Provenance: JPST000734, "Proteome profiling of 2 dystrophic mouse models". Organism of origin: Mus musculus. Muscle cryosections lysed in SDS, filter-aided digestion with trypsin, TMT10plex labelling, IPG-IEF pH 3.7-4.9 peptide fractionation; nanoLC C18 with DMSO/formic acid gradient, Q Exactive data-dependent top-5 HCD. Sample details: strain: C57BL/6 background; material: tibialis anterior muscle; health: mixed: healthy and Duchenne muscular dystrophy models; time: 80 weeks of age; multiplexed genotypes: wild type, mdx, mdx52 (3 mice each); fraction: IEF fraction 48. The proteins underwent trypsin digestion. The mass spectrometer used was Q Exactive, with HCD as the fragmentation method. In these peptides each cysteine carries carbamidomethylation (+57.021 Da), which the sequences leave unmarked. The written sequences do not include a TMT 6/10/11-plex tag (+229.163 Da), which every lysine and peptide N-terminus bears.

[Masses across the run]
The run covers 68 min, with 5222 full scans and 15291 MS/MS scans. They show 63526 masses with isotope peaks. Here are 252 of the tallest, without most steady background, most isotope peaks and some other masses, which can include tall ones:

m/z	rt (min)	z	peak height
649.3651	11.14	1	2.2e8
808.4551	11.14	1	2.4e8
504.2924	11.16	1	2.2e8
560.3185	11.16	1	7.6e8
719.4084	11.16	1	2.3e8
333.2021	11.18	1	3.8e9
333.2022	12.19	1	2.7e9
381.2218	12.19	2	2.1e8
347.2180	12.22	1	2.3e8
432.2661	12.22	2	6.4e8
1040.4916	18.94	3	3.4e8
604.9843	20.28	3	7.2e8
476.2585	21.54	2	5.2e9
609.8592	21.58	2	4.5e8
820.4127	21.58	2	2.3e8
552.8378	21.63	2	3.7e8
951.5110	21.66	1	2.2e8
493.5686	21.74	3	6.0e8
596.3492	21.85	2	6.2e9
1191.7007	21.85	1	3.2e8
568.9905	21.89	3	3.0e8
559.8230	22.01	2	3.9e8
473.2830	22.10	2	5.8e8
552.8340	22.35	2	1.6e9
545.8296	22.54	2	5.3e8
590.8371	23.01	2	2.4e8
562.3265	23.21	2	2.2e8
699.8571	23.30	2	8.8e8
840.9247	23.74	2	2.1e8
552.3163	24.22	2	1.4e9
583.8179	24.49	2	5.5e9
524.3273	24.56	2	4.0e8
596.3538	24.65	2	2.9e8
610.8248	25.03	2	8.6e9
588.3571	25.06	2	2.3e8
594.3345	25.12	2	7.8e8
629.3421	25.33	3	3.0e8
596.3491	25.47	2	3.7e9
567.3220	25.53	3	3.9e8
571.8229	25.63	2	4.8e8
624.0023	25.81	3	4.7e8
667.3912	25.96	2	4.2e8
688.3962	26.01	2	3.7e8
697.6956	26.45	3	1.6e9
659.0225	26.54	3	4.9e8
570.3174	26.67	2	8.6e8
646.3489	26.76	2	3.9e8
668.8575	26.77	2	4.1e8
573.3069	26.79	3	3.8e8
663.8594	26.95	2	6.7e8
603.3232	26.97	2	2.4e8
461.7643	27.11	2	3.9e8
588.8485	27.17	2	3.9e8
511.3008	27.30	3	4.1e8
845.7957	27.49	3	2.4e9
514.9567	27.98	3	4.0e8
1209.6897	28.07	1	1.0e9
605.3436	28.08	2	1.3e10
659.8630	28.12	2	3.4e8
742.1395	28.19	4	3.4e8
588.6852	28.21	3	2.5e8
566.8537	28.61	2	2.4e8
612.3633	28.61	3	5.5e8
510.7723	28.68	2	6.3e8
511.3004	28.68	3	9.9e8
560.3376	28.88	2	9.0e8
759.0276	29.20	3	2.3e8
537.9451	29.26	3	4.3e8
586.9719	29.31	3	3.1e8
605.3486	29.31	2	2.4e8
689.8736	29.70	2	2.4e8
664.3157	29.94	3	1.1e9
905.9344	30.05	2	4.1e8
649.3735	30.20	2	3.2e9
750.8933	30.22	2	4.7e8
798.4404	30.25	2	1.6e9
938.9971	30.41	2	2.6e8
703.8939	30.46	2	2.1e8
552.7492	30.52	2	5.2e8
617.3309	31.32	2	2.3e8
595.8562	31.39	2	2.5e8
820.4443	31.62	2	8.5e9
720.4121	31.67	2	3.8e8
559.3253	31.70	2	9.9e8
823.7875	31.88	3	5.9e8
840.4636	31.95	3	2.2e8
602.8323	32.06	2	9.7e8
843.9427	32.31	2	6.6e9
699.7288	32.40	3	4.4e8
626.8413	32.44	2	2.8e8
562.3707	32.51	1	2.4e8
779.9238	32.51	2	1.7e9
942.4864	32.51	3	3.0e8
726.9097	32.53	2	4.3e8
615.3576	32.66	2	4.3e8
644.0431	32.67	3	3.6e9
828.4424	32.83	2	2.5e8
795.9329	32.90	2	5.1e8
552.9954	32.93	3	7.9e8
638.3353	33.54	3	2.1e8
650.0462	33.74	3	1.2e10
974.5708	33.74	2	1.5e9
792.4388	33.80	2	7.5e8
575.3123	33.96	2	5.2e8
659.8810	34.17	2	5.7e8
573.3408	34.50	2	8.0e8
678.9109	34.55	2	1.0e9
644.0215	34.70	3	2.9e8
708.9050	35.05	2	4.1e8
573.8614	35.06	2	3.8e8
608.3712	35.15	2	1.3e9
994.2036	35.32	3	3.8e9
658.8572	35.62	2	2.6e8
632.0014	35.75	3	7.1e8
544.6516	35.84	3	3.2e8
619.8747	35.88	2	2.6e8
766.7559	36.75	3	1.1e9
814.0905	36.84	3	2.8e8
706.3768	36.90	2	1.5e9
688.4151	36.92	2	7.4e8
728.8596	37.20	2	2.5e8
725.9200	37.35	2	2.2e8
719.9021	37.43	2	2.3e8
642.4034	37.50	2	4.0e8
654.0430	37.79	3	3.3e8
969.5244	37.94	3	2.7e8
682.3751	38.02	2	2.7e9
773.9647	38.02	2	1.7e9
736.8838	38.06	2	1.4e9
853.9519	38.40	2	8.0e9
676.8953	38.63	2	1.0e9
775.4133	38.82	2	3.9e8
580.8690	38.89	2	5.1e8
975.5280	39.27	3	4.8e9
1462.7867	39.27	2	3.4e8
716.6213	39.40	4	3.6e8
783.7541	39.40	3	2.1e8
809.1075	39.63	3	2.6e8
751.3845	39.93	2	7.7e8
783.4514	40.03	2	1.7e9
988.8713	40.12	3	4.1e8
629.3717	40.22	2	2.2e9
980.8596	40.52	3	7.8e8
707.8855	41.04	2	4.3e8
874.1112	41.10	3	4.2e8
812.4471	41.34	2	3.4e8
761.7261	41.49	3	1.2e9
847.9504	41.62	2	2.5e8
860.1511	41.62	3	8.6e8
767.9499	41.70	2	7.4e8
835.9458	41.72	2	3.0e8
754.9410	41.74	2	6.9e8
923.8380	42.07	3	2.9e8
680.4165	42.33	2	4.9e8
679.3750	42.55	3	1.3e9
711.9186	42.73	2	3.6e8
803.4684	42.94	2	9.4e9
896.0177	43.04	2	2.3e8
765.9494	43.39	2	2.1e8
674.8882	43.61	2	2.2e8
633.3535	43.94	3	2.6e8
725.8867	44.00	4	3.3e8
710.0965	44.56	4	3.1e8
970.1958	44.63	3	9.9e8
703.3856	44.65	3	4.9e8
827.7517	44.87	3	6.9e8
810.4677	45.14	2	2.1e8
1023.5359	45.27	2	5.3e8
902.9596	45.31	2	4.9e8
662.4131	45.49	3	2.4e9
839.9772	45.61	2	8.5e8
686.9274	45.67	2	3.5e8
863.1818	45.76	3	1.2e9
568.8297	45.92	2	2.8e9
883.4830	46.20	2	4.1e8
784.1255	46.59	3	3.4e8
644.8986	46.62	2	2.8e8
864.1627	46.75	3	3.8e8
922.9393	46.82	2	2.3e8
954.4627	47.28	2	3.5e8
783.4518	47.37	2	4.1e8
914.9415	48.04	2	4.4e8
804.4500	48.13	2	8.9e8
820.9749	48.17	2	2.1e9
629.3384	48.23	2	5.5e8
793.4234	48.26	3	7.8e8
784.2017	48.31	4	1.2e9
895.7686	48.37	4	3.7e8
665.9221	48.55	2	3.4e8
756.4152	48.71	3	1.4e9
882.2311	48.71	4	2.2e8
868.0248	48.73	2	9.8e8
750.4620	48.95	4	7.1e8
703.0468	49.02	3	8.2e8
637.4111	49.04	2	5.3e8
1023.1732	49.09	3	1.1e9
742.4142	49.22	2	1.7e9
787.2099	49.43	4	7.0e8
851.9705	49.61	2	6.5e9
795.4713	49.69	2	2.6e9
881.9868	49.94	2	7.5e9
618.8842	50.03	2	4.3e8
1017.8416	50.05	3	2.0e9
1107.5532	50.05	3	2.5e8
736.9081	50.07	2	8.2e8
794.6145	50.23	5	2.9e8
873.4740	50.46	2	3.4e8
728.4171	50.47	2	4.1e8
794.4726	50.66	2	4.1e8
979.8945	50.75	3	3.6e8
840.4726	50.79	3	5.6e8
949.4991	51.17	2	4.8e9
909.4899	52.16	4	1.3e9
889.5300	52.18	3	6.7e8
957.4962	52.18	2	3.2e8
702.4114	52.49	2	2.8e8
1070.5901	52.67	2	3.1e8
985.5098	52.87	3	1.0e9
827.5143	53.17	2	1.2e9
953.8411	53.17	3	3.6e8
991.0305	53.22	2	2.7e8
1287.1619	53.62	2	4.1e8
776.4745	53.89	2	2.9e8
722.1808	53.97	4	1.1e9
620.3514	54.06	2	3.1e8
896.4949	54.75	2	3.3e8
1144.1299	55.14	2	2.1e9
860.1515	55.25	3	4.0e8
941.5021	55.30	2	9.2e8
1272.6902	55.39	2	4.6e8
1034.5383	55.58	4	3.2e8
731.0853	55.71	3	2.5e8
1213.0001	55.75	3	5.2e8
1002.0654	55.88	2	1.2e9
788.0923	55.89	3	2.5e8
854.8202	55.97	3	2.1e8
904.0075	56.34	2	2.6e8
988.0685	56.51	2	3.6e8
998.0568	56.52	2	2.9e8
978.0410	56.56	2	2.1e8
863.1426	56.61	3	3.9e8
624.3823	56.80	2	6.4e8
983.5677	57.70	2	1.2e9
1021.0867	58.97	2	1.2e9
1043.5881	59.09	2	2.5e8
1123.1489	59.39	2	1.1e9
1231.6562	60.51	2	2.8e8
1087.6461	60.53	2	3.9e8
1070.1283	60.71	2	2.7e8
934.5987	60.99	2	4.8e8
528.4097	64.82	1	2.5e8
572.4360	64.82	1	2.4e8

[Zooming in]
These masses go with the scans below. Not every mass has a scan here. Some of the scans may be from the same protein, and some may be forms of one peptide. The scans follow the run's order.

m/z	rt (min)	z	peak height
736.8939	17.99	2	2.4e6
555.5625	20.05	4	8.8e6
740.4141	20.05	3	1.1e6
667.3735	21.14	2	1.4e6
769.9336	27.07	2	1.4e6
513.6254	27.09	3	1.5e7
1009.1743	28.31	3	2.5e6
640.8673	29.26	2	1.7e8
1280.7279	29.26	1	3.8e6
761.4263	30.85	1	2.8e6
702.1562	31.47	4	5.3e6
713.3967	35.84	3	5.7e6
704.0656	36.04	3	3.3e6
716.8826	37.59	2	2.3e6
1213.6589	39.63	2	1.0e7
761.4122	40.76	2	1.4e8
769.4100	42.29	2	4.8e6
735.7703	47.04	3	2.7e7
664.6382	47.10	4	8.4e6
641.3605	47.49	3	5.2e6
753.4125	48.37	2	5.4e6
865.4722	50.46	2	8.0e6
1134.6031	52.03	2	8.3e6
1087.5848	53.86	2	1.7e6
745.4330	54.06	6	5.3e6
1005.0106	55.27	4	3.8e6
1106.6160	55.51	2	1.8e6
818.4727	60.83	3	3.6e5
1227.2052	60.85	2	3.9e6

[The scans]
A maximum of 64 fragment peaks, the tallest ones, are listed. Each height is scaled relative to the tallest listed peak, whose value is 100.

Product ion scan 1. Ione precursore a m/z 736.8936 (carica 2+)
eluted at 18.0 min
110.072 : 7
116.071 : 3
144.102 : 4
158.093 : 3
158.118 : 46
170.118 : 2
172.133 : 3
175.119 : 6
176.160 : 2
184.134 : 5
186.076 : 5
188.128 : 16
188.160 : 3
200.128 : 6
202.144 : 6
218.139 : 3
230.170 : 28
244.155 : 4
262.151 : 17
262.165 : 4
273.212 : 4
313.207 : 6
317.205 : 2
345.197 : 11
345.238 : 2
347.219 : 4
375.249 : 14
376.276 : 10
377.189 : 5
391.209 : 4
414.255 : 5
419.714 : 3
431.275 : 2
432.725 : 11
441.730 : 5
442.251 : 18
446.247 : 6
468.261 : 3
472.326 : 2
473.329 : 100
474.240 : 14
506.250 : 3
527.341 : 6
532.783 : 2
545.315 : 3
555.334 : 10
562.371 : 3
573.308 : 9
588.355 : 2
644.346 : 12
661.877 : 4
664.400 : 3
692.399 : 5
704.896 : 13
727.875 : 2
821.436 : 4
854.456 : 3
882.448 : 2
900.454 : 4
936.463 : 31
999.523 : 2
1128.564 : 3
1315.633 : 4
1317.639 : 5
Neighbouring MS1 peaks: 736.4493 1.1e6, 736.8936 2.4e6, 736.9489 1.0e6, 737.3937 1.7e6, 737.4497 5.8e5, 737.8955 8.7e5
Match: M[Oxidation]EIHEDPK (98%)
Matched peaks: 110.07 [imm(H)] | 230.17 [tag ion] | 376.28 [y1+] | 442.25 [b2-CH4SO+] | 473.33 [y2+] | 506.25 [b2+] | 555.33 [b3-CH4SO+] | 588.36 [y3+] | 704.90 [precursor-CH4SO++] | 821.44 [b5-CH4SO+] | 854.46 [y5+] | 936.46 [b6-CH4SO+]

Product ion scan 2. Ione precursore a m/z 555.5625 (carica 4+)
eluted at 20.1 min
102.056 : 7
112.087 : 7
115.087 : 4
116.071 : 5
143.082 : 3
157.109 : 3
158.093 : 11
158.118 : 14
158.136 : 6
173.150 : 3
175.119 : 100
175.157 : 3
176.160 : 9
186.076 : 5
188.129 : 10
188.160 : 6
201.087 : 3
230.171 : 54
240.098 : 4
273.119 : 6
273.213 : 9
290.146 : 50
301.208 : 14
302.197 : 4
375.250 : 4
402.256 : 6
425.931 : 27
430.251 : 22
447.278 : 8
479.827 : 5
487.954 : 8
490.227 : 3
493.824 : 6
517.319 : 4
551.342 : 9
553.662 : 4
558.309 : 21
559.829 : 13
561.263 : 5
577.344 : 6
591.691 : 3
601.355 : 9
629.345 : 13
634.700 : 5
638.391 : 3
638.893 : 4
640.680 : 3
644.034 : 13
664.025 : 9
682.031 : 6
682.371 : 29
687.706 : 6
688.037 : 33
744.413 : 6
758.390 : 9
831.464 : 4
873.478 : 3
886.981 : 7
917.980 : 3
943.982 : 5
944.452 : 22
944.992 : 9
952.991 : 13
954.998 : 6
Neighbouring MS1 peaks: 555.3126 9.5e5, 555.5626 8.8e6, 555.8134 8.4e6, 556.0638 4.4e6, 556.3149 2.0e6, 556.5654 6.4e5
Match: AEQAEADKKAAEDR (99%)
Matched peaks: 102.06 [imm(E)] | 112.09 [imm(R-NH3)] | 115.09 [AA-CO internal] | 143.08 [AA internal] | 157.11 [y1-H2O+] | 158.09 [y1-NH3+] | 175.12 [y1+] | 201.09 [AE internal] | 230.17 [tag ion] | 273.12 [y2-NH3+] | 273.21 [a1+] | 290.15 [y2+] | 301.21 [b1+] | 402.26 [a2+] | 425.93 [y7+++] | 430.25 [b2+] | 487.95 [y9+++] | 490.23 [y4+] | 553.66 [b9+++] | 558.31 [b3+] | 561.26 [y5+] | 577.34 [b10+++] | 601.36 [a4+] | 629.35 [b4+] | 638.39 [y7++] | 638.89 [y7++ isotope] | 644.03 [b12+++] | 682.37 [b13+++] | 758.39 [b5+] | 831.46 [y11++] | 886.98 [y12-NH3++] | 944.45 [b7+]

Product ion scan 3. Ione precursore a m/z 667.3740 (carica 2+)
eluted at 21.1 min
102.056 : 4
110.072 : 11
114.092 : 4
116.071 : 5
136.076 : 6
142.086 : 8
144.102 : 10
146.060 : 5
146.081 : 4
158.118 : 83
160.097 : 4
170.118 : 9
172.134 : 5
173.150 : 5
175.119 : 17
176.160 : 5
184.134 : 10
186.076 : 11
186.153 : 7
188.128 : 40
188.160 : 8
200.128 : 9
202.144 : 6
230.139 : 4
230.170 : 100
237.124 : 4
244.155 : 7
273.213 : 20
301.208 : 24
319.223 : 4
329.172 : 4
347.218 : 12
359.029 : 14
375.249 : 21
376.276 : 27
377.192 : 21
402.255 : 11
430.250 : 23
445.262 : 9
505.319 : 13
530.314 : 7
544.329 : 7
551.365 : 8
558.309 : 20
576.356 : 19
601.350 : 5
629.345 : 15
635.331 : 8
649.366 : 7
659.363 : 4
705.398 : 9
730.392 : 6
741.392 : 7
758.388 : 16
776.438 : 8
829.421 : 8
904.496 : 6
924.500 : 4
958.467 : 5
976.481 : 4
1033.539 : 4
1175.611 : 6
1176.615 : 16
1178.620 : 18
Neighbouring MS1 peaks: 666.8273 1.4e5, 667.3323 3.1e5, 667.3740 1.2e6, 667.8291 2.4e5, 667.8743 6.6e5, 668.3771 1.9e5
Match: unidentified

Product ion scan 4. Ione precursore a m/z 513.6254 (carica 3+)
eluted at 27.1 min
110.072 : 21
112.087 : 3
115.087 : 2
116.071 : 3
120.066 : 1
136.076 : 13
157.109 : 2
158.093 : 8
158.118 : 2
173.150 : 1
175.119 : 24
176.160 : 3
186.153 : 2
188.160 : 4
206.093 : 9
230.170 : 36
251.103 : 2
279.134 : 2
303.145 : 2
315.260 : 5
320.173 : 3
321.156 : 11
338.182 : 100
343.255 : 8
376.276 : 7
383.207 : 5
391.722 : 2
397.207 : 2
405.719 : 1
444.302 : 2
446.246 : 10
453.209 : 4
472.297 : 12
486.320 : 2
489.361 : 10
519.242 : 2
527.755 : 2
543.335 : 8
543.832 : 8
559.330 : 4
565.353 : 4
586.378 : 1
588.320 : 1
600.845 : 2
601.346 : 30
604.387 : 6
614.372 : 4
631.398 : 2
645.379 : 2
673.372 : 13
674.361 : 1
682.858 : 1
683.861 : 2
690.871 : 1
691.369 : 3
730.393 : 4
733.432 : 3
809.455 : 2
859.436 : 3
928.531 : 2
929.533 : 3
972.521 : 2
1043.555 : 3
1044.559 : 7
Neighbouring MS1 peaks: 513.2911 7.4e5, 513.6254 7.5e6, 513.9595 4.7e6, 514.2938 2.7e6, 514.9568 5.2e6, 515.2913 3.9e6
Match: LEAAKDDYR (99%)
Matched peaks: 112.09 [imm(R-NH3)] | 136.08 [imm(Y)] | 157.11 [y1-H2O+] | 158.09 [y1-NH3+] | 175.12 [y1+] | 230.17 [tag ion] | 315.26 [a1+] | 320.17 [y2-H2O+] | 321.16 [y2-NH3+] | 338.18 [y2+] | 343.26 [b1+] | 444.30 [a2+] | 453.21 [y3+] | 472.30 [b2+] | 486.32 [b5++] | 543.34 [b3+] | 543.83 [b6++] | 586.38 [a4+] | 588.32 [KDD internal] | 601.35 [b7++] | 614.37 [b4+] | 674.36 [b8-NH3++]

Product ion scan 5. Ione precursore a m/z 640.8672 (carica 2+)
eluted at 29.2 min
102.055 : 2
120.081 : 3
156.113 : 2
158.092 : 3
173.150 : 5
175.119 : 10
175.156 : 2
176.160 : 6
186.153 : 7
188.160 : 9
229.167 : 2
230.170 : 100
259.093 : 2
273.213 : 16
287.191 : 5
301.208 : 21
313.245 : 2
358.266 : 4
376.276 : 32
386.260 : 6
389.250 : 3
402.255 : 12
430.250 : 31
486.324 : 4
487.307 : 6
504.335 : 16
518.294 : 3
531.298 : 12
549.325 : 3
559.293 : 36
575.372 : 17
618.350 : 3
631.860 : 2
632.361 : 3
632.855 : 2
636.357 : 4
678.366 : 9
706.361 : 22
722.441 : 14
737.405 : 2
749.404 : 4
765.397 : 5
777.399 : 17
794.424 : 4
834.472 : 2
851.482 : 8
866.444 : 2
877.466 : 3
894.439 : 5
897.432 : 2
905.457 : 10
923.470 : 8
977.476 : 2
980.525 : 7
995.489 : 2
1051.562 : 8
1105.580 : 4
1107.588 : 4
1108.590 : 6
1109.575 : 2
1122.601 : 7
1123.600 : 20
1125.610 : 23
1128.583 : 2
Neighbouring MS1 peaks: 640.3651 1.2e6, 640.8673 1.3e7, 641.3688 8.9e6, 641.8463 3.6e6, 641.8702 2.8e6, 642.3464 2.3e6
Match: AEEFAQK (99%)
Matched peaks: 102.06 [imm(E)] | 120.08 [imm(F)] | 230.17 [tag ion] | 259.09 [EE internal] | 273.21 [a1+] | 301.21 [b1+] | 358.27 [y1-H2O+] | 376.28 [y1+] | 402.26 [a2+] | 430.25 [b2+] | 486.32 [y2-H2O+] | 487.31 [y2-NH3+] | 504.34 [y2+] | 531.30 [a3+] | 559.29 [b3+] | 575.37 [y3+] | 631.86 [precursor-H2O++] | 632.36 [precursor-H2O++ isotope] | 678.37 [a4+] | 706.36 [b4+] | 722.44 [y4+] | 749.40 [a5+] | 777.40 [b5+] | 851.48 [y5+] | 877.47 [a6+] | 905.46 [b6+] | 980.53 [y6+]

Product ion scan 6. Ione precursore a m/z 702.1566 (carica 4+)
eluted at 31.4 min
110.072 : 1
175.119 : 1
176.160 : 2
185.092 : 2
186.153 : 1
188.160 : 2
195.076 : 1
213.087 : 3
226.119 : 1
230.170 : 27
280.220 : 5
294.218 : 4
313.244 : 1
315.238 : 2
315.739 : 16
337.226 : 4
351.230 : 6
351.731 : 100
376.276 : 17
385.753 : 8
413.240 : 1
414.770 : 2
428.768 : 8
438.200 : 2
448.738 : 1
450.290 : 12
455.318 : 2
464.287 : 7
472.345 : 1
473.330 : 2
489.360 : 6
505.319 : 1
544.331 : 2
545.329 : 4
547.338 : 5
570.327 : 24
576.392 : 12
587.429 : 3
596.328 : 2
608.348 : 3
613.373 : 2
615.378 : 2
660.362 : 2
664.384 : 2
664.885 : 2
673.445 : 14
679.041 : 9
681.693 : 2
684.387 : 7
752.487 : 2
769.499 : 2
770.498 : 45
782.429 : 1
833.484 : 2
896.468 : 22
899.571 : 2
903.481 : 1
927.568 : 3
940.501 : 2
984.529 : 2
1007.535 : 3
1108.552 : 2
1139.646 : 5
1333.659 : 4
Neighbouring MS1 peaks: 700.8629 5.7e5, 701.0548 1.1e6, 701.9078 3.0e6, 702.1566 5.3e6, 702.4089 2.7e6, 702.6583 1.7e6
Match: KDPGAPDPKN[Deamidated]NPDPPSLK picked at isotope +1 (55%); else KDPGAPDPKNN[Deamidated]PDPPSLK picked at isotope +1 (35%)
Matched peaks for the first candidate: 185.09 [PS internal] | 213.09 [DP internal] | 226.12 [PGA internal] | 230.17 [tag ion] | 294.22 [b1++] | 337.23 [y4++] | 351.73 [b2++] | 376.28 [y1+] | 385.75 [y5++] | 428.77 [b4++] | 438.20 [PGAPD internal] | 455.32 [PK internal] | 464.29 [b5++] | 489.36 [y2+] | 570.33 [b7++] | 576.39 [y3+] | 587.43 [b1+] | 608.35 [b11+++] | 673.45 [y4+] | 679.04 [b13+++] | 684.39 [PKN[Deamidated]N internal] | 752.49 [y5-H2O+] | 770.50 [y5+] | 782.43 [PDPKN[Deamidated] internal] | 833.48 [y11++] | 896.47 [PDPKN[Deamidated]N internal] | 899.57 [a5+] | 927.57 [b5+] | 1139.65 [b7+]

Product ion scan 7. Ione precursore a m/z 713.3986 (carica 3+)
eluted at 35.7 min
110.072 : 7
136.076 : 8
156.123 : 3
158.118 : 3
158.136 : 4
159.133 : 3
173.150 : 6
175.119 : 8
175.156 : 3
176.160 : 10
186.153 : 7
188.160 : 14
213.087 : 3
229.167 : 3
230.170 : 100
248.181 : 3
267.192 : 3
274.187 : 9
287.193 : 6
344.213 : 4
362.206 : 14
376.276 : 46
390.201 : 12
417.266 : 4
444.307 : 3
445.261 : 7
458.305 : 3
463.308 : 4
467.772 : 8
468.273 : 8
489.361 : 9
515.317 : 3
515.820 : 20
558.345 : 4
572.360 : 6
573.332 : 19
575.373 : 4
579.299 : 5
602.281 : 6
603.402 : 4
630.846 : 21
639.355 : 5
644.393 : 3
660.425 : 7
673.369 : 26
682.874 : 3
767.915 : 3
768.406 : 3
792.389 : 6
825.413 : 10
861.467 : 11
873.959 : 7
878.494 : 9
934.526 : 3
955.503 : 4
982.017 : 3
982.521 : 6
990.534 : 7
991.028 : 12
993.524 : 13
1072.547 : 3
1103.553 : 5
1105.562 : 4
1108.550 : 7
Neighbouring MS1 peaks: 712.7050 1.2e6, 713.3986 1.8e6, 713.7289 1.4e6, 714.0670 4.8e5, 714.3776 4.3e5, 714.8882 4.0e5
Match: no confident match

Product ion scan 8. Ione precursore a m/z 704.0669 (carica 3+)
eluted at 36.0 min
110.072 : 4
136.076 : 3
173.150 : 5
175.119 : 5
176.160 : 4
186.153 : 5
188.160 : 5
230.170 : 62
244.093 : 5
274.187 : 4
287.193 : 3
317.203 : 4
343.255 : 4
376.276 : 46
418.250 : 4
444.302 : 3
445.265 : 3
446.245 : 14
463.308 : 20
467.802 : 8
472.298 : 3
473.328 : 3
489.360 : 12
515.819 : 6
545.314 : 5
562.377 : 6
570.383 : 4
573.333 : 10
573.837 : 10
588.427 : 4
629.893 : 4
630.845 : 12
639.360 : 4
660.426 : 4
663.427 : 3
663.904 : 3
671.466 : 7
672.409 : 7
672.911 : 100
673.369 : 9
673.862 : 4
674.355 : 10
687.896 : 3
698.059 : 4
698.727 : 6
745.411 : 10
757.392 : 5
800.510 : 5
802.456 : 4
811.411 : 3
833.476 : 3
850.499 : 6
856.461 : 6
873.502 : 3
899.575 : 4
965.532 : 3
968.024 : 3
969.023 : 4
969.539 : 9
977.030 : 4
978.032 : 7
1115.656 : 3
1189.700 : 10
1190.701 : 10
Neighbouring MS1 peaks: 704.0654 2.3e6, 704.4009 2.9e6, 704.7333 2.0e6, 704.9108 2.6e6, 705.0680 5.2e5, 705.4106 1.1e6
Match: GGTLKDDDW[Trp->Kynurenin]GNIK (90%)
Matched peaks: 230.17 [tag ion] | 287.19 [b1+] | 376.28 [y1+] | 445.27 [b3+] | 489.36 [y2+] | 515.82 [b6++] | 573.33 [b7++] | 573.84 [b7++ isotope] | 630.85 [b8++] | 660.43 [y4+] | 698.06 [precursor-H2O+++] | 811.41 [b11++] | 850.50 [y5+] | 965.53 [y6+]

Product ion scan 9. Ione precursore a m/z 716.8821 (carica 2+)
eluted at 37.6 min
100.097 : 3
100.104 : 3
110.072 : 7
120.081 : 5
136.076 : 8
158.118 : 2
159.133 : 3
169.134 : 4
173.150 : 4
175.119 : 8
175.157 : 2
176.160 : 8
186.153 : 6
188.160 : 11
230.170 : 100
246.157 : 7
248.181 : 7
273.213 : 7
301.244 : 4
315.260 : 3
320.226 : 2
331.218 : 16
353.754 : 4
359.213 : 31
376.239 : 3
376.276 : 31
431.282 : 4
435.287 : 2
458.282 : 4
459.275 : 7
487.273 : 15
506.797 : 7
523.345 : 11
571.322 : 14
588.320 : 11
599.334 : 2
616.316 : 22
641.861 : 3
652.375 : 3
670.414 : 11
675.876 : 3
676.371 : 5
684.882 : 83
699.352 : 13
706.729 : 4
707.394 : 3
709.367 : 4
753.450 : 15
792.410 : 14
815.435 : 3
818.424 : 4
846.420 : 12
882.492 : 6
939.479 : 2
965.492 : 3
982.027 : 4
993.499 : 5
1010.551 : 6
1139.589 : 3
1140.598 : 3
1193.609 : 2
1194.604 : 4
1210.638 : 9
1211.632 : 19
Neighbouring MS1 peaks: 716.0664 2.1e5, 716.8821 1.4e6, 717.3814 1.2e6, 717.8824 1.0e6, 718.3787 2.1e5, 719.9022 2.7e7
Match: EQEM[Oxidation]FFK (99%)
Matched peaks: 120.08 [imm(F)] | 230.17 [tag ion] | 331.22 [a1+] | 359.21 [b1+] | 376.28 [y1+] | 459.28 [a2+] | 487.27 [b2+] | 523.35 [y2+] | 588.32 [a3+] | 616.32 [b3+] | 670.41 [y3+] | 684.88 [precursor-CH4SO++] | 699.35 [b4-CH4SO+] | 753.45 [y4-CH4SO+] | 846.42 [b5-CH4SO+] | 882.49 [y5-CH4SO+] | 1010.55 [y6-CH4SO+]

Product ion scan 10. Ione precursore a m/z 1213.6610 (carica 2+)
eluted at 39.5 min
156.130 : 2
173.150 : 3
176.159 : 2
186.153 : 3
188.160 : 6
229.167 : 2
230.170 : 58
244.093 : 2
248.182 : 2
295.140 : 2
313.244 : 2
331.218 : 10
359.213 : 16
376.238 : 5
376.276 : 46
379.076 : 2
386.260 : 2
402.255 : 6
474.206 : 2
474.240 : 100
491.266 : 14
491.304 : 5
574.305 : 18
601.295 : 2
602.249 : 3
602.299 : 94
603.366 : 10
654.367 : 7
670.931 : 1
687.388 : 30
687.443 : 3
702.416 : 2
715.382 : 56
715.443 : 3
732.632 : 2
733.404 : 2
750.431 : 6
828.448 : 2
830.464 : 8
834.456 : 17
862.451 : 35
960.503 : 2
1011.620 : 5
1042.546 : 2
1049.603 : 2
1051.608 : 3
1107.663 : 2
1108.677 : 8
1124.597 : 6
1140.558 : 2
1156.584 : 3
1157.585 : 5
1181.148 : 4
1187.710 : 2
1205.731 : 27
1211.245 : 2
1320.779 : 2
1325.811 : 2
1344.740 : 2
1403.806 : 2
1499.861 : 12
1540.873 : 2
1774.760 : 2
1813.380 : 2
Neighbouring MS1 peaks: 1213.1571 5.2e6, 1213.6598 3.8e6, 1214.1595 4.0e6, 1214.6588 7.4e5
Match: EDQIFPM[Oxidation]NPPKYDK picked at isotope +1 (95%)
Matched peaks: 230.17 [tag ion] | 244.09 [DQ internal] | 331.22 [a1+] | 359.21 [b1+] | 376.28 [y1+] | 474.24 [b2+] | 491.30 [y2+] | 574.31 [a3+] | 602.30 [b3+] | 654.37 [y3+] | 687.39 [a4+] | 715.38 [b4+] | 733.40 [PKYD internal] | 830.46 [PPKYD internal] | 834.46 [a5+] | 862.45 [b5+] | 1011.62 [y4+] | 1042.55 [b7-CH4SO+] | 1108.68 [y5+] | 1156.58 [b8-CH4SO+] | 1157.59 [b8-CH4SO+ isotope] | 1187.71 [y6-H2O+] | 1205.73 [y6+] | 1499.86 [y9-CH4SO+]

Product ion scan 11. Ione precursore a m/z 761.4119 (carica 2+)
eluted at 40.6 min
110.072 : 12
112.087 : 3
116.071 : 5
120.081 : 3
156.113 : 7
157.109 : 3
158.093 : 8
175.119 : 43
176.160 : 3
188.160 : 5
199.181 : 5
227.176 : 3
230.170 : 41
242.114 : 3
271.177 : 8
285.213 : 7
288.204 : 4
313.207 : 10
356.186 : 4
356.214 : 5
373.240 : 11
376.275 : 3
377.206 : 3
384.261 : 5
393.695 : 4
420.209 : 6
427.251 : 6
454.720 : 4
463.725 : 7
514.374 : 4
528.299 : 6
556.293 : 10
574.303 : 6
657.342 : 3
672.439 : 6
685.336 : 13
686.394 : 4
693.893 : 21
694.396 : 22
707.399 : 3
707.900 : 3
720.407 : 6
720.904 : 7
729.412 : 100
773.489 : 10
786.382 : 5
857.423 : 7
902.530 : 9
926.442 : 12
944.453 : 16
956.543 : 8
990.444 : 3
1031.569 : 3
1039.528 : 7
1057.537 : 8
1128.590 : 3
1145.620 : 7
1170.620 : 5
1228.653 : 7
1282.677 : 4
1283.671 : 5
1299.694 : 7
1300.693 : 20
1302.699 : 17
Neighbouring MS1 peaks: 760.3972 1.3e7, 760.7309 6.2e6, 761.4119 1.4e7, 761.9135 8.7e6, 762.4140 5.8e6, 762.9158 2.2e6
Match: M[Oxidation]NEETASLLLR (99%)
Matched peaks: 112.09 [imm(R-NH3)] | 157.11 [y1-H2O+] | 158.09 [y1-NH3+] | 175.12 [y1+] | 230.17 [tag ion] | 271.18 [y2-NH3+] | 288.20 [y2+] | 377.21 [b1+] | 384.26 [y3-NH3+] | 427.25 [b2-CH4SO+] | 514.37 [y4+] | 556.29 [b3-CH4SO+] | 672.44 [y6+] | 685.34 [b4-CH4SO+] | 729.41 [precursor-CH4SO++] | 773.49 [y7+] | 786.38 [b5-CH4SO+] | 857.42 [b6-CH4SO+] | 902.53 [y8+] | 944.45 [b7-CH4SO+] | 990.44 [b7-H2O+] | 1031.57 [y9+] | 1057.54 [b8-CH4SO+] | 1128.59 [y10-NH3+] | 1145.62 [y10+] | 1170.62 [b9-CH4SO+]

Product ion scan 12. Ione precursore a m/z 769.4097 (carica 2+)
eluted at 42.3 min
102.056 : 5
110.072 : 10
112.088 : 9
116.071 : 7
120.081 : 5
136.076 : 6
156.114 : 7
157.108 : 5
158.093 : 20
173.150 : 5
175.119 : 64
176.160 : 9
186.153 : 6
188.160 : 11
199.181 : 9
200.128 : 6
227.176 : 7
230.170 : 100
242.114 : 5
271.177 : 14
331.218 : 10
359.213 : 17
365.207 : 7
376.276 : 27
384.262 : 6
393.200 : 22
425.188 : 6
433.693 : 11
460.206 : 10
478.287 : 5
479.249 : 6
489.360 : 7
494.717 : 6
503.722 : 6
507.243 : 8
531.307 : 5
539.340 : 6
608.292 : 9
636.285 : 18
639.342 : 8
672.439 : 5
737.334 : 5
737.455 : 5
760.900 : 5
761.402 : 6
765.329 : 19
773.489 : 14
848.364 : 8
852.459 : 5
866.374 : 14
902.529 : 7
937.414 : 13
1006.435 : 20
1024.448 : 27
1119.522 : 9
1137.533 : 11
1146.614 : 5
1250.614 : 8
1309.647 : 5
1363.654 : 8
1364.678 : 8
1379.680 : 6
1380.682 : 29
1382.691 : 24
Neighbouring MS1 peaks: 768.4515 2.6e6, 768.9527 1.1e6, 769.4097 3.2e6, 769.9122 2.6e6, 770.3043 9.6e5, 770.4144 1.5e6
Against scan 11, the neutral mass is about 16.00 Da heavier. Recurring here: scan 11's y1+, y6+, y7+ and y8+. Moved by the same mass: that scan's b1+ to 393.20.
Match: M[Dioxidation]NEETASLLLR (90%)
Matched peaks: 102.06 [imm(E)] | 112.09 [imm(R-NH3)] | 157.11 [y1-H2O+] | 158.09 [y1-NH3+] | 175.12 [y1+] | 199.18 [LL-CO internal] | 227.18 [LL internal] | 230.17 [tag ion] | 271.18 [y2-NH3+] | 365.21 [a1+] | 384.26 [y3-NH3+] | 393.20 [b1+] | 479.25 [a2+] | 507.24 [b2+] | 608.29 [a3+] | 636.29 [b3+] | 672.44 [y6+] | 737.33 [a4+] | 760.90 [precursor-NH3++] | 761.40 [precursor-NH3++ isotope] | 765.33 [b4+] | 773.49 [y7+] | 848.36 [b5-H2O+] | 866.37 [b5+] | 902.53 [y8+] | 937.41 [b6+] | 1006.44 [b7-H2O+] | 1024.45 [b7+] | 1119.52 [b8-H2O+] | 1137.53 [b8+] | 1250.61 [b9+]

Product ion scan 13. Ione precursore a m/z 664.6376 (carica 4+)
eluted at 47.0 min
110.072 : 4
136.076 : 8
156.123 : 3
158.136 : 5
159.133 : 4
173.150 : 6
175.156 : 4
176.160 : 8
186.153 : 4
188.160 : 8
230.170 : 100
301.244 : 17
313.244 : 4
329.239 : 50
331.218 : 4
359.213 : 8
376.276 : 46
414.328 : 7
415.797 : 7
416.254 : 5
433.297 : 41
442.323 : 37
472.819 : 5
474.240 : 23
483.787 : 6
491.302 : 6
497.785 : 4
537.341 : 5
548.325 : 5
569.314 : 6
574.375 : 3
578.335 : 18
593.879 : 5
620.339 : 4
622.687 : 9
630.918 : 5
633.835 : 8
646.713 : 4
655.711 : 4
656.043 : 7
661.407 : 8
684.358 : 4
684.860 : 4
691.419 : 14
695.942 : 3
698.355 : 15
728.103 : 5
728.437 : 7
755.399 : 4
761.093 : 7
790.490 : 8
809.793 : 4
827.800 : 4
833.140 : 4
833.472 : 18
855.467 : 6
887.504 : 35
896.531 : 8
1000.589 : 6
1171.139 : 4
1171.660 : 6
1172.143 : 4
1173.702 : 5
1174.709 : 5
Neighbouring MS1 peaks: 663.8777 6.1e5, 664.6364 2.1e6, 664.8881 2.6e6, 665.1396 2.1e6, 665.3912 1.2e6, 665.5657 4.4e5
Match: EDKYE[Methyl]EEIKVLSDK (80%); else EDKYEE[Methyl]EIKVLSDK (10%)
Same sequence; the site is what is uncertain.
Matched peaks for the first candidate: 136.08 [imm(Y)] | 230.17 [tag ion] | 331.22 [a1+] | 359.21 [b1+] | 376.28 [y1+] | 416.25 [b3++] | 474.24 [b2+] | 491.30 [y2+] | 497.79 [b4++] | 569.31 [b5++] | 574.38 [y6++] | 578.34 [y3+] | 622.69 [b9+++] | 630.92 [y7++] | 633.84 [b6++] | 655.71 [b10+++] | 656.04 [b10+++ isotope] | 691.42 [y4+] | 698.36 [b7++] | 728.10 [y12+++] | 728.44 [y12+++ isotope] | 790.49 [y5+]

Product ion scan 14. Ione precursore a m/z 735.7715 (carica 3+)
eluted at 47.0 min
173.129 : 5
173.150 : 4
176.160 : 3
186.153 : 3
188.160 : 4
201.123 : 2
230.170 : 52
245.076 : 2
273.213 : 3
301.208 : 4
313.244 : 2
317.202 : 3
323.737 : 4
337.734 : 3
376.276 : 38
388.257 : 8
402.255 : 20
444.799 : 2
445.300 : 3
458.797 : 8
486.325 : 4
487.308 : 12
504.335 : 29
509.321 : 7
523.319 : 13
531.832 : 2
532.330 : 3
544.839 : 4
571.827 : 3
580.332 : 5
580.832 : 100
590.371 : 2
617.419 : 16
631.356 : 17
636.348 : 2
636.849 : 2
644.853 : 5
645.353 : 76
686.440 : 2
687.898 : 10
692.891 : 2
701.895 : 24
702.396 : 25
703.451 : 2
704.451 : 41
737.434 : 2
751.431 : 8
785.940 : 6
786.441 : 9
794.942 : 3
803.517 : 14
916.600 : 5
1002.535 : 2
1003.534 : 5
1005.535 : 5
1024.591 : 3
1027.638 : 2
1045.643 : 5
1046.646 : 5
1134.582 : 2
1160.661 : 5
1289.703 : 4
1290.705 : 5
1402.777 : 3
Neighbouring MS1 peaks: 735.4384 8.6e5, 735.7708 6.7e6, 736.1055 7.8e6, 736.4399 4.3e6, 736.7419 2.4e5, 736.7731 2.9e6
Match: unknown

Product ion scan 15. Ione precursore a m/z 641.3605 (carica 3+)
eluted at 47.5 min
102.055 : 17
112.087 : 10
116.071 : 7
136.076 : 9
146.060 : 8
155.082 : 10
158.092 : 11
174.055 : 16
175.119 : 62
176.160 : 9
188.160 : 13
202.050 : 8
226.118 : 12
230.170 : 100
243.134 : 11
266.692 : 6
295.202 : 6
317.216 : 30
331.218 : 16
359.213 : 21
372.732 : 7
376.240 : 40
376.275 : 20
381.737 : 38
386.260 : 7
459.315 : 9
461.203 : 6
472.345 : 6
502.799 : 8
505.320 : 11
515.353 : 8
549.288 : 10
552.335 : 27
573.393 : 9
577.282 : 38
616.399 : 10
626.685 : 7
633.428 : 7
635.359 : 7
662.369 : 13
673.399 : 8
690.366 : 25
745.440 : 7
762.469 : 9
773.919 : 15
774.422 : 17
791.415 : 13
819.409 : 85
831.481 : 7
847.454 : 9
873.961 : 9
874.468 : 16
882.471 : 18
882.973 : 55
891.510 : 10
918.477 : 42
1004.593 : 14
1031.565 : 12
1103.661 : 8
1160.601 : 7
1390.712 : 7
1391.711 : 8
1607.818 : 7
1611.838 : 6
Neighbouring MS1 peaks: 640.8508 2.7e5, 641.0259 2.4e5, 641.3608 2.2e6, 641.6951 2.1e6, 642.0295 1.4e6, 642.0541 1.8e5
Match: EW[Dioxidation]LEVLEETKR (90%)
Matched peaks: 102.06 [imm(E)] | 112.09 [imm(R-NH3)] | 158.09 [y1-NH3+] | 175.12 [y1+] | 230.17 [tag ion] | 243.13 [LE internal] | 266.69 [y2++] | 317.22 [y3++] | 331.22 [a1+] | 359.21 [b1+] | 372.73 [y4-H2O++] | 381.74 [y4++] | 459.32 [TK internal] | 461.20 [W[Dioxidation]LE internal] | 502.80 [y6++] | 515.35 [y2-NH3+] | 549.29 [a2+] | 552.34 [y7++] | 577.28 [b2+] | 616.40 [y3-NH3+] | 633.43 [y3+] | 635.36 [precursor-H2O+++] | 662.37 [a3+] | 673.40 [y9++] | 690.37 [b3+] | 745.44 [y4-NH3+] | 762.47 [y4+] | 773.92 [y10-NH3++] | 774.42 [y10-NH3++ isotope] | 791.42 [a4+] | 819.41 [b4+] | 891.51 [y5+] | 918.48 [b5+] | 1004.59 [y6+] | 1031.57 [b6+] | 1103.66 [y7+] | 1160.60 [b7+]

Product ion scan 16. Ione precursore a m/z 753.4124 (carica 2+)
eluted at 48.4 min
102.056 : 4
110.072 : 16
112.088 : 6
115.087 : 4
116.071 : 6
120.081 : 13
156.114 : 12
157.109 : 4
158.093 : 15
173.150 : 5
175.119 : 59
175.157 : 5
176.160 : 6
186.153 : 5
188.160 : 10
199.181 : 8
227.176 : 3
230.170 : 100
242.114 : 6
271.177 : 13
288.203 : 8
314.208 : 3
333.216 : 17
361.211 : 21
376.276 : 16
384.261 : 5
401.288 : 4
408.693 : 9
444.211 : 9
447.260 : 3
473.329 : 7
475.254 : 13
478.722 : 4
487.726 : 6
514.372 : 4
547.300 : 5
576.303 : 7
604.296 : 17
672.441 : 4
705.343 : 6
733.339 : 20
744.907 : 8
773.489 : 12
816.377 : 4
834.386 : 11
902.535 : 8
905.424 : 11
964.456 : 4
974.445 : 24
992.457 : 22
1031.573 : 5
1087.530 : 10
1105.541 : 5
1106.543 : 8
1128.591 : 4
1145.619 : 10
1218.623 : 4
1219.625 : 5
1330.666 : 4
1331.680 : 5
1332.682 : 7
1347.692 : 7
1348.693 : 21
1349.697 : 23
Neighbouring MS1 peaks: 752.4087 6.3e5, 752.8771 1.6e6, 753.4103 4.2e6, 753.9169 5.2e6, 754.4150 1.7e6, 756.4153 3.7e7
Compared with scan 11, the neutral mass is about 16.00 Da lighter. Recurring here: scan 11's y1+, y2+, y4+, y6+, y7+, y8+, y9+ and y10+. Shifted by that mass: that scan's b1+ to 361.21.
Match: MNEETASLLLR (99%)
Matched peaks: 102.06 [imm(E)] | 112.09 [imm(R-NH3)] | 157.11 [y1-H2O+] | 158.09 [y1-NH3+] | 175.12 [y1+] | 199.18 [LL-CO internal] | 227.18 [LL internal] | 230.17 [tag ion] | 271.18 [y2-NH3+] | 288.20 [y2+] | 314.21 [SLL internal] | 333.22 [a1+] | 361.21 [b1+] | 384.26 [y3-NH3+] | 401.29 [y3+] | 447.26 [a2+] | 475.25 [b2+] | 514.37 [y4+] | 576.30 [a3+] | 604.30 [b3+] | 672.44 [y6+] | 705.34 [a4+] | 733.34 [b4+] | 744.91 [precursor-NH3++] | 773.49 [y7+] | 816.38 [b5-H2O+] | 834.39 [b5+] | 902.54 [y8+] | 905.42 [b6+] | 964.46 [a7+] | 974.45 [b7-H2O+] | 992.46 [b7+] | 1031.57 [y9+] | 1087.53 [b8-H2O+] | 1105.54 [b8+] | 1128.59 [y10-NH3+] | 1145.62 [y10+] | 1218.62 [b9+] | 1219.63 [b9+ isotope]

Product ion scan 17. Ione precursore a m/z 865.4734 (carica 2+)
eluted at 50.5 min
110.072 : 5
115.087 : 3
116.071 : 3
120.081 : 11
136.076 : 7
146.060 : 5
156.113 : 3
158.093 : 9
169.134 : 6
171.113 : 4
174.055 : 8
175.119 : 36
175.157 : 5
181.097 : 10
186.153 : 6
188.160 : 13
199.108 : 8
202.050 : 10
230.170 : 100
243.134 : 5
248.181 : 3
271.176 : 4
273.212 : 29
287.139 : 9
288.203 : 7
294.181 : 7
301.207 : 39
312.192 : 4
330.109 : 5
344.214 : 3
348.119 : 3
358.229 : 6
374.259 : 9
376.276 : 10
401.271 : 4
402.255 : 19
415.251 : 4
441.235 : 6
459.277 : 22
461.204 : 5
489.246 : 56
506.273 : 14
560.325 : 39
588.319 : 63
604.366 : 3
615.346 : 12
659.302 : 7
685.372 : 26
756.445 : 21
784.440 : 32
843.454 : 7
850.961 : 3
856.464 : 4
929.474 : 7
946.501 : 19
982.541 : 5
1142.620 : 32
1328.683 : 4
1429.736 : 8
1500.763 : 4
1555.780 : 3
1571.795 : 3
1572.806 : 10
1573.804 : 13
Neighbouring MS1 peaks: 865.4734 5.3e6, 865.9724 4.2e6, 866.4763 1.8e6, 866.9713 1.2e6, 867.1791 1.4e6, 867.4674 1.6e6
Match: ATGEPVPTIEW[Dioxidation]LR (90%)
Matched peaks: 158.09 [y1-NH3+] | 171.11 [PT-CO internal] | 175.12 [y1+] | 181.10 [PT-H2O internal] | 199.11 [PT internal] | 230.17 [tag ion] | 243.13 [IE internal] | 271.18 [y2-NH3+] | 273.21 [a1+] | 288.20 [y2+] | 294.18 [PVP internal] | 301.21 [b1+] | 312.19 [PTI internal] | 330.11 [EW[Dioxidation]-H2O internal] | 348.12 [EW[Dioxidation] internal] | 374.26 [a2+] | 402.26 [b2+] | 441.24 [PTIE internal] | 459.28 [b3+] | 461.20 [IEW[Dioxidation] internal] | 489.25 [y3-NH3+] | 506.27 [y3+] | 560.33 [a4+] | 588.32 [b4+] | 659.30 [PTIEW[Dioxidation] internal] | 685.37 [b5+] | 756.45 [a6+] | 784.44 [b6+] | 856.46 [precursor-H2O++] | 929.47 [y7-NH3+] | 946.50 [y7+] | 982.54 [b8+] | 1142.62 [y9+] | 1328.68 [y11+] | 1429.74 [y12+]

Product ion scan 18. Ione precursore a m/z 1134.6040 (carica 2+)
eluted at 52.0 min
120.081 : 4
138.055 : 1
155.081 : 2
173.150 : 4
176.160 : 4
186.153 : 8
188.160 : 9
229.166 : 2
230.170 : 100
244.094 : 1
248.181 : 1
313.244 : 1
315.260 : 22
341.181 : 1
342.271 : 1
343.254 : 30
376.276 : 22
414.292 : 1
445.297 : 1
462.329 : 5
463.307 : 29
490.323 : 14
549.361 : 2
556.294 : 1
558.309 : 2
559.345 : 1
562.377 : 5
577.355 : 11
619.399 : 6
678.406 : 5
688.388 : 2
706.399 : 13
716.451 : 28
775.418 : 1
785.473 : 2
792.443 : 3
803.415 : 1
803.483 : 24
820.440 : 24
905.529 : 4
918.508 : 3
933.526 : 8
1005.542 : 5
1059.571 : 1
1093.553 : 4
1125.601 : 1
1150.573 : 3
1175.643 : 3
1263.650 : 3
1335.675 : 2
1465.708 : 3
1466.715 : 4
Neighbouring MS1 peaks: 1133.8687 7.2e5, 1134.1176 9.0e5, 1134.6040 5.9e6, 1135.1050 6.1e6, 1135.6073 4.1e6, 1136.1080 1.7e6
Match: IFSENICGLSDSPGVSK (99%)
Matched peaks: 120.08 [imm(F)] | 155.08 [PG internal] | 230.17 [tag ion] | 244.09 [EN internal] | 315.26 [a1+] | 341.18 [SPGV internal] | 343.25 [b1+] | 376.28 [y1+] | 445.30 [y2-H2O+] | 462.33 [a2+] | 463.31 [y2+] | 490.32 [b2+] | 549.36 [a3+] | 559.35 [b3-H2O+] | 562.38 [y3+] | 577.36 [b3+] | 619.40 [y4+] | 678.41 [a4+] | 688.39 [b4-H2O+] | 706.40 [b4+] | 716.45 [y5+] | 785.47 [y6-H2O+] | 792.44 [a5+] | 803.42 [b5-NH3+] | 803.48 [y6+] | 820.44 [b5+] | 905.53 [a6+] | 918.51 [y7+] | 933.53 [b6+] | 1005.54 [y8+] | 1093.55 [b7+] | 1125.60 [precursor-H2O++] | 1150.57 [b8+] | 1175.64 [y10+] | 1263.65 [b9+] | 1335.68 [y11+] | 1465.71 [b11+] | 1466.72 [b11+ isotope]

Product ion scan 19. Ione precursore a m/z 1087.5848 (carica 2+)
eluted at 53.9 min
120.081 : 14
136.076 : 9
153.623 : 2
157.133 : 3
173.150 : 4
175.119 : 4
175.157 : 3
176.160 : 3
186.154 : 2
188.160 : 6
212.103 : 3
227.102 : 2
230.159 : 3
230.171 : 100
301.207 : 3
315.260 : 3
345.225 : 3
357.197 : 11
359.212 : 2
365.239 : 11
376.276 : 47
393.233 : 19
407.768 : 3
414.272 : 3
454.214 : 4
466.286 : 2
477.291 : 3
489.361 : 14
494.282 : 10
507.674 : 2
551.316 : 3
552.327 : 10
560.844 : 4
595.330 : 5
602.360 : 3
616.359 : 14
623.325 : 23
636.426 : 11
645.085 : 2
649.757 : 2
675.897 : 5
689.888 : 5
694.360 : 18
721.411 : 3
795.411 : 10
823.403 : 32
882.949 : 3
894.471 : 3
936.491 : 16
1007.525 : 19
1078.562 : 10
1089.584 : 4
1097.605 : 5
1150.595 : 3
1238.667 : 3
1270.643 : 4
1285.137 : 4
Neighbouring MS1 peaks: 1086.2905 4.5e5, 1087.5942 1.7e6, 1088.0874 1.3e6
Match: YTEAEIAAACQTFLK (99%)
Matched peaks: 120.08 [imm(F)] | 136.08 [imm(Y)] | 230.17 [tag ion] | 365.24 [a1+] | 376.28 [y1+] | 393.23 [b1+] | 466.29 [a2+] | 489.36 [y2+] | 494.28 [b2+] | 595.33 [a3+] | 623.33 [b3+] | 636.43 [y3+] | 694.36 [b4+] | 795.41 [a5+] | 823.40 [b5+] | 882.95 [y14-NH3++] | 936.49 [b6+] | 1007.53 [b7+] | 1078.56 [b8+] | 1238.67 [y9+]

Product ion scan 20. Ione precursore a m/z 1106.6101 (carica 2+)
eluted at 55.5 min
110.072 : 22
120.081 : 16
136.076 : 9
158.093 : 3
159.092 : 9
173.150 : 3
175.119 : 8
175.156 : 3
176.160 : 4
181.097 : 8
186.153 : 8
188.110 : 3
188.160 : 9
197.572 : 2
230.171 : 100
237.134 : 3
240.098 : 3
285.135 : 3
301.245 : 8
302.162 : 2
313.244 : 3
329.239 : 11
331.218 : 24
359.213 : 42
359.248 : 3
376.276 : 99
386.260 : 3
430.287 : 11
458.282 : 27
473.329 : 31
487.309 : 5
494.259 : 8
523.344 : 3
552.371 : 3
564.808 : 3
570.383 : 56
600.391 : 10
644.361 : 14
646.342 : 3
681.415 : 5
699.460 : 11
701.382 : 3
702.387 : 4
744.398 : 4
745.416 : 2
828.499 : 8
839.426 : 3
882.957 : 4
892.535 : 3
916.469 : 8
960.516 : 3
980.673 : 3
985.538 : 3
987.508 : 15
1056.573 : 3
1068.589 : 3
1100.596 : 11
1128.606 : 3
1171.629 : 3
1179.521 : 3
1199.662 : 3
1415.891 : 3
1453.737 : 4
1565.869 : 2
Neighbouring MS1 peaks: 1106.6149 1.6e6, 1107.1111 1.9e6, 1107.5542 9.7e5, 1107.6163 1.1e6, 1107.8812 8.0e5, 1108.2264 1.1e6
Match: EVWGTNALVEWQPPK (99%)
Matched peaks: 159.09 [imm(W)] | 230.17 [tag ion] | 331.22 [a1+] | 359.21 [b1+] | 359.25 [y1-NH3+] | 376.28 [y1+] | 430.29 [a2+] | 458.28 [b2+] | 473.33 [y2+] | 552.37 [y3-H2O+] | 570.38 [y3+] | 644.36 [b3+] | 681.42 [y4-NH3+] | 701.38 [b4+] | 916.47 [b6+] | 987.51 [b7+] | 1100.60 [b8+] | 1199.66 [b9+]

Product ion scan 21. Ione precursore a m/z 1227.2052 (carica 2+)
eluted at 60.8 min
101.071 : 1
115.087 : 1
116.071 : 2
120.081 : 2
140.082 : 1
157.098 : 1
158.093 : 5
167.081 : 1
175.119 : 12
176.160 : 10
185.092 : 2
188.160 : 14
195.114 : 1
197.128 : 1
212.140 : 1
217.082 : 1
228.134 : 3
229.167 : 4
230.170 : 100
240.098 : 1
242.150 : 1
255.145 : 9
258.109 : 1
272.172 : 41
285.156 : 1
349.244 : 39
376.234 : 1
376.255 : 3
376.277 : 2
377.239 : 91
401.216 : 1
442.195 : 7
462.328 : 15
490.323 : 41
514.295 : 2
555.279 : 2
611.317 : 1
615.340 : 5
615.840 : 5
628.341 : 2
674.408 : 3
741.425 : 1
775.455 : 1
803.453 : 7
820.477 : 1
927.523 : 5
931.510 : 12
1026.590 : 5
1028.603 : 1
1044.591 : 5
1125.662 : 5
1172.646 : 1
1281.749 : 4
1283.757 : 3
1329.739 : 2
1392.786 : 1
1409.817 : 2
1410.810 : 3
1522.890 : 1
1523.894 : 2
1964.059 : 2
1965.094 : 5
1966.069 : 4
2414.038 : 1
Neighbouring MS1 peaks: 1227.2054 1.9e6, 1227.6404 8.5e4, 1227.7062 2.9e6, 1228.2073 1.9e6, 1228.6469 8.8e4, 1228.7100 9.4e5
Match: FLPSEQIQGVVVSVINLEPR (99%)
Matched peaks: 101.07 [imm(Q)] | 120.08 [imm(F)] | 157.10 [GV internal] | 158.09 [y1-NH3+] | 167.08 [PS-H2O internal] | 175.12 [y1+] | 185.09 [PS internal] | 217.08 [SE internal] | 228.13 [IN internal] | 230.17 [tag ion] | 240.10 [EQ-H2O internal] | 242.15 [QI internal] | 255.15 [y2-NH3+] | 258.11 [EQ internal] | 272.17 [y2+] | 285.16 [QGV internal] | 349.24 [a1+] | 377.24 [b1+] | 401.22 [y3+] | 442.20 [PSEQ internal] | 462.33 [a2+] | 490.32 [b2+] | 514.30 [y4+] | 555.28 [PSEQI internal] | 611.32 [y5-NH3+] | 628.34 [y5+] | 674.41 [b4+] | 741.43 [y6+] | 775.46 [a5+] | 803.45 [b5+] | 927.52 [y8+] | 931.51 [b6+] | 1026.59 [y9+] | 1044.59 [b7+] | 1125.66 [y10+] | 1172.65 [b8+] | 1281.75 [y12+] | 1392.79 [y13-NH3+] | 1409.82 [y13+] | 1522.89 [y14+] | 1523.89 [y14+ isotope] | 1964.06 [y18+]

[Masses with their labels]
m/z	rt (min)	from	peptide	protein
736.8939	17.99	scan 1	M[Oxidation]EIHEDPK	Mybpc2
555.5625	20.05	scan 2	AEQAEADKKAAEDR	Tpm1
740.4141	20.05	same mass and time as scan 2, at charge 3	AEQAEADKKAAEDR	Tpm1
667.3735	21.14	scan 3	unlabelled	-
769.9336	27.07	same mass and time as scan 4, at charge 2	LEAAKDDYR	Hook3 (or a close relative)
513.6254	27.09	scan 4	LEAAKDDYR	Hook3 (or a close relative)
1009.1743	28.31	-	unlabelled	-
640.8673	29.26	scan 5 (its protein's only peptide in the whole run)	AEEFAQK	Dhdh (rests on one peptide)
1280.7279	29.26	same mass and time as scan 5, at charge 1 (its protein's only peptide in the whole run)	AEEFAQK	Dhdh (rests on one peptide)
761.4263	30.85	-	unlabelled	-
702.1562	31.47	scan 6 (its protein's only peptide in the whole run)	KDPGAPDPKN[Deamidated]NPDPPSLK picked at isotope +1 (uncertain)	Mylk2 (rests on one peptide)
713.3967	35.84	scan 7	unlabelled	-
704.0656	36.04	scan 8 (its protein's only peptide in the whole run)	GGTLKDDDW[Trp->Kynurenin]GNIK	Usp14 (rests on one peptide)
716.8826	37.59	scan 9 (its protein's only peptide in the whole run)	EQEM[Oxidation]FFK	Stk10 (rests on one peptide)
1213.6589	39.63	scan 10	EDQIFPM[Oxidation]NPPKYDK picked at isotope +1	Myh2
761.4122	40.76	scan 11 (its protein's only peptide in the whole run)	M[Oxidation]NEETASLLLR	Ces1c (rests on one peptide)
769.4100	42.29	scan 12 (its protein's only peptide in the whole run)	M[Dioxidation]NEETASLLLR	Ces1c (rests on one peptide)
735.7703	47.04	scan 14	unlabelled	-
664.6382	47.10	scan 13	EDKYE[Methyl]EEIKVLSDK (site uncertain)	Tpm1
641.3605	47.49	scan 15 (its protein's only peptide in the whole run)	EW[Dioxidation]LEVLEETKR	Exoc8 (rests on one peptide)
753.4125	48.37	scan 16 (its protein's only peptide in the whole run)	MNEETASLLLR	Ces1c (rests on one peptide)
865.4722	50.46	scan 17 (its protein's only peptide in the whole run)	ATGEPVPTIEW[Dioxidation]LR	Hmcn2 (rests on one peptide)
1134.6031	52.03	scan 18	IFSENICGLSDSPGVSK	Mybpc2
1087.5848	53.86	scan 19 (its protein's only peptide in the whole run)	YTEAEIAAACQTFLK	Fto (rests on one peptide)
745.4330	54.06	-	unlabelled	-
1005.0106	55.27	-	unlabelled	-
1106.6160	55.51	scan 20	EVWGTNALVEWQPPK	Mybpc2
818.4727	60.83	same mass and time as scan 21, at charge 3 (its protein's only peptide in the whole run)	FLPSEQIQGVVVSVINLEPR	Cilp (rests on one peptide)
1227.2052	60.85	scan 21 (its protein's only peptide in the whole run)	FLPSEQIQGVVVSVINLEPR	Cilp (rests on one peptide)

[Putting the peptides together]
- Scans 1, 18 and 20: 3 peptides of Myosin-binding protein C, fast-type (Mybpc2, Q5XKE0). These scans cover residues 938-952, 1001-1017 and 1081-1088 of its 1136 residues.
- Scans 2 and 13: 2 peptides of Tropomyosin alpha-1 chain (Tpm1, P58771). These scans cover residues 22-35 and 218-231 of its 284 residues.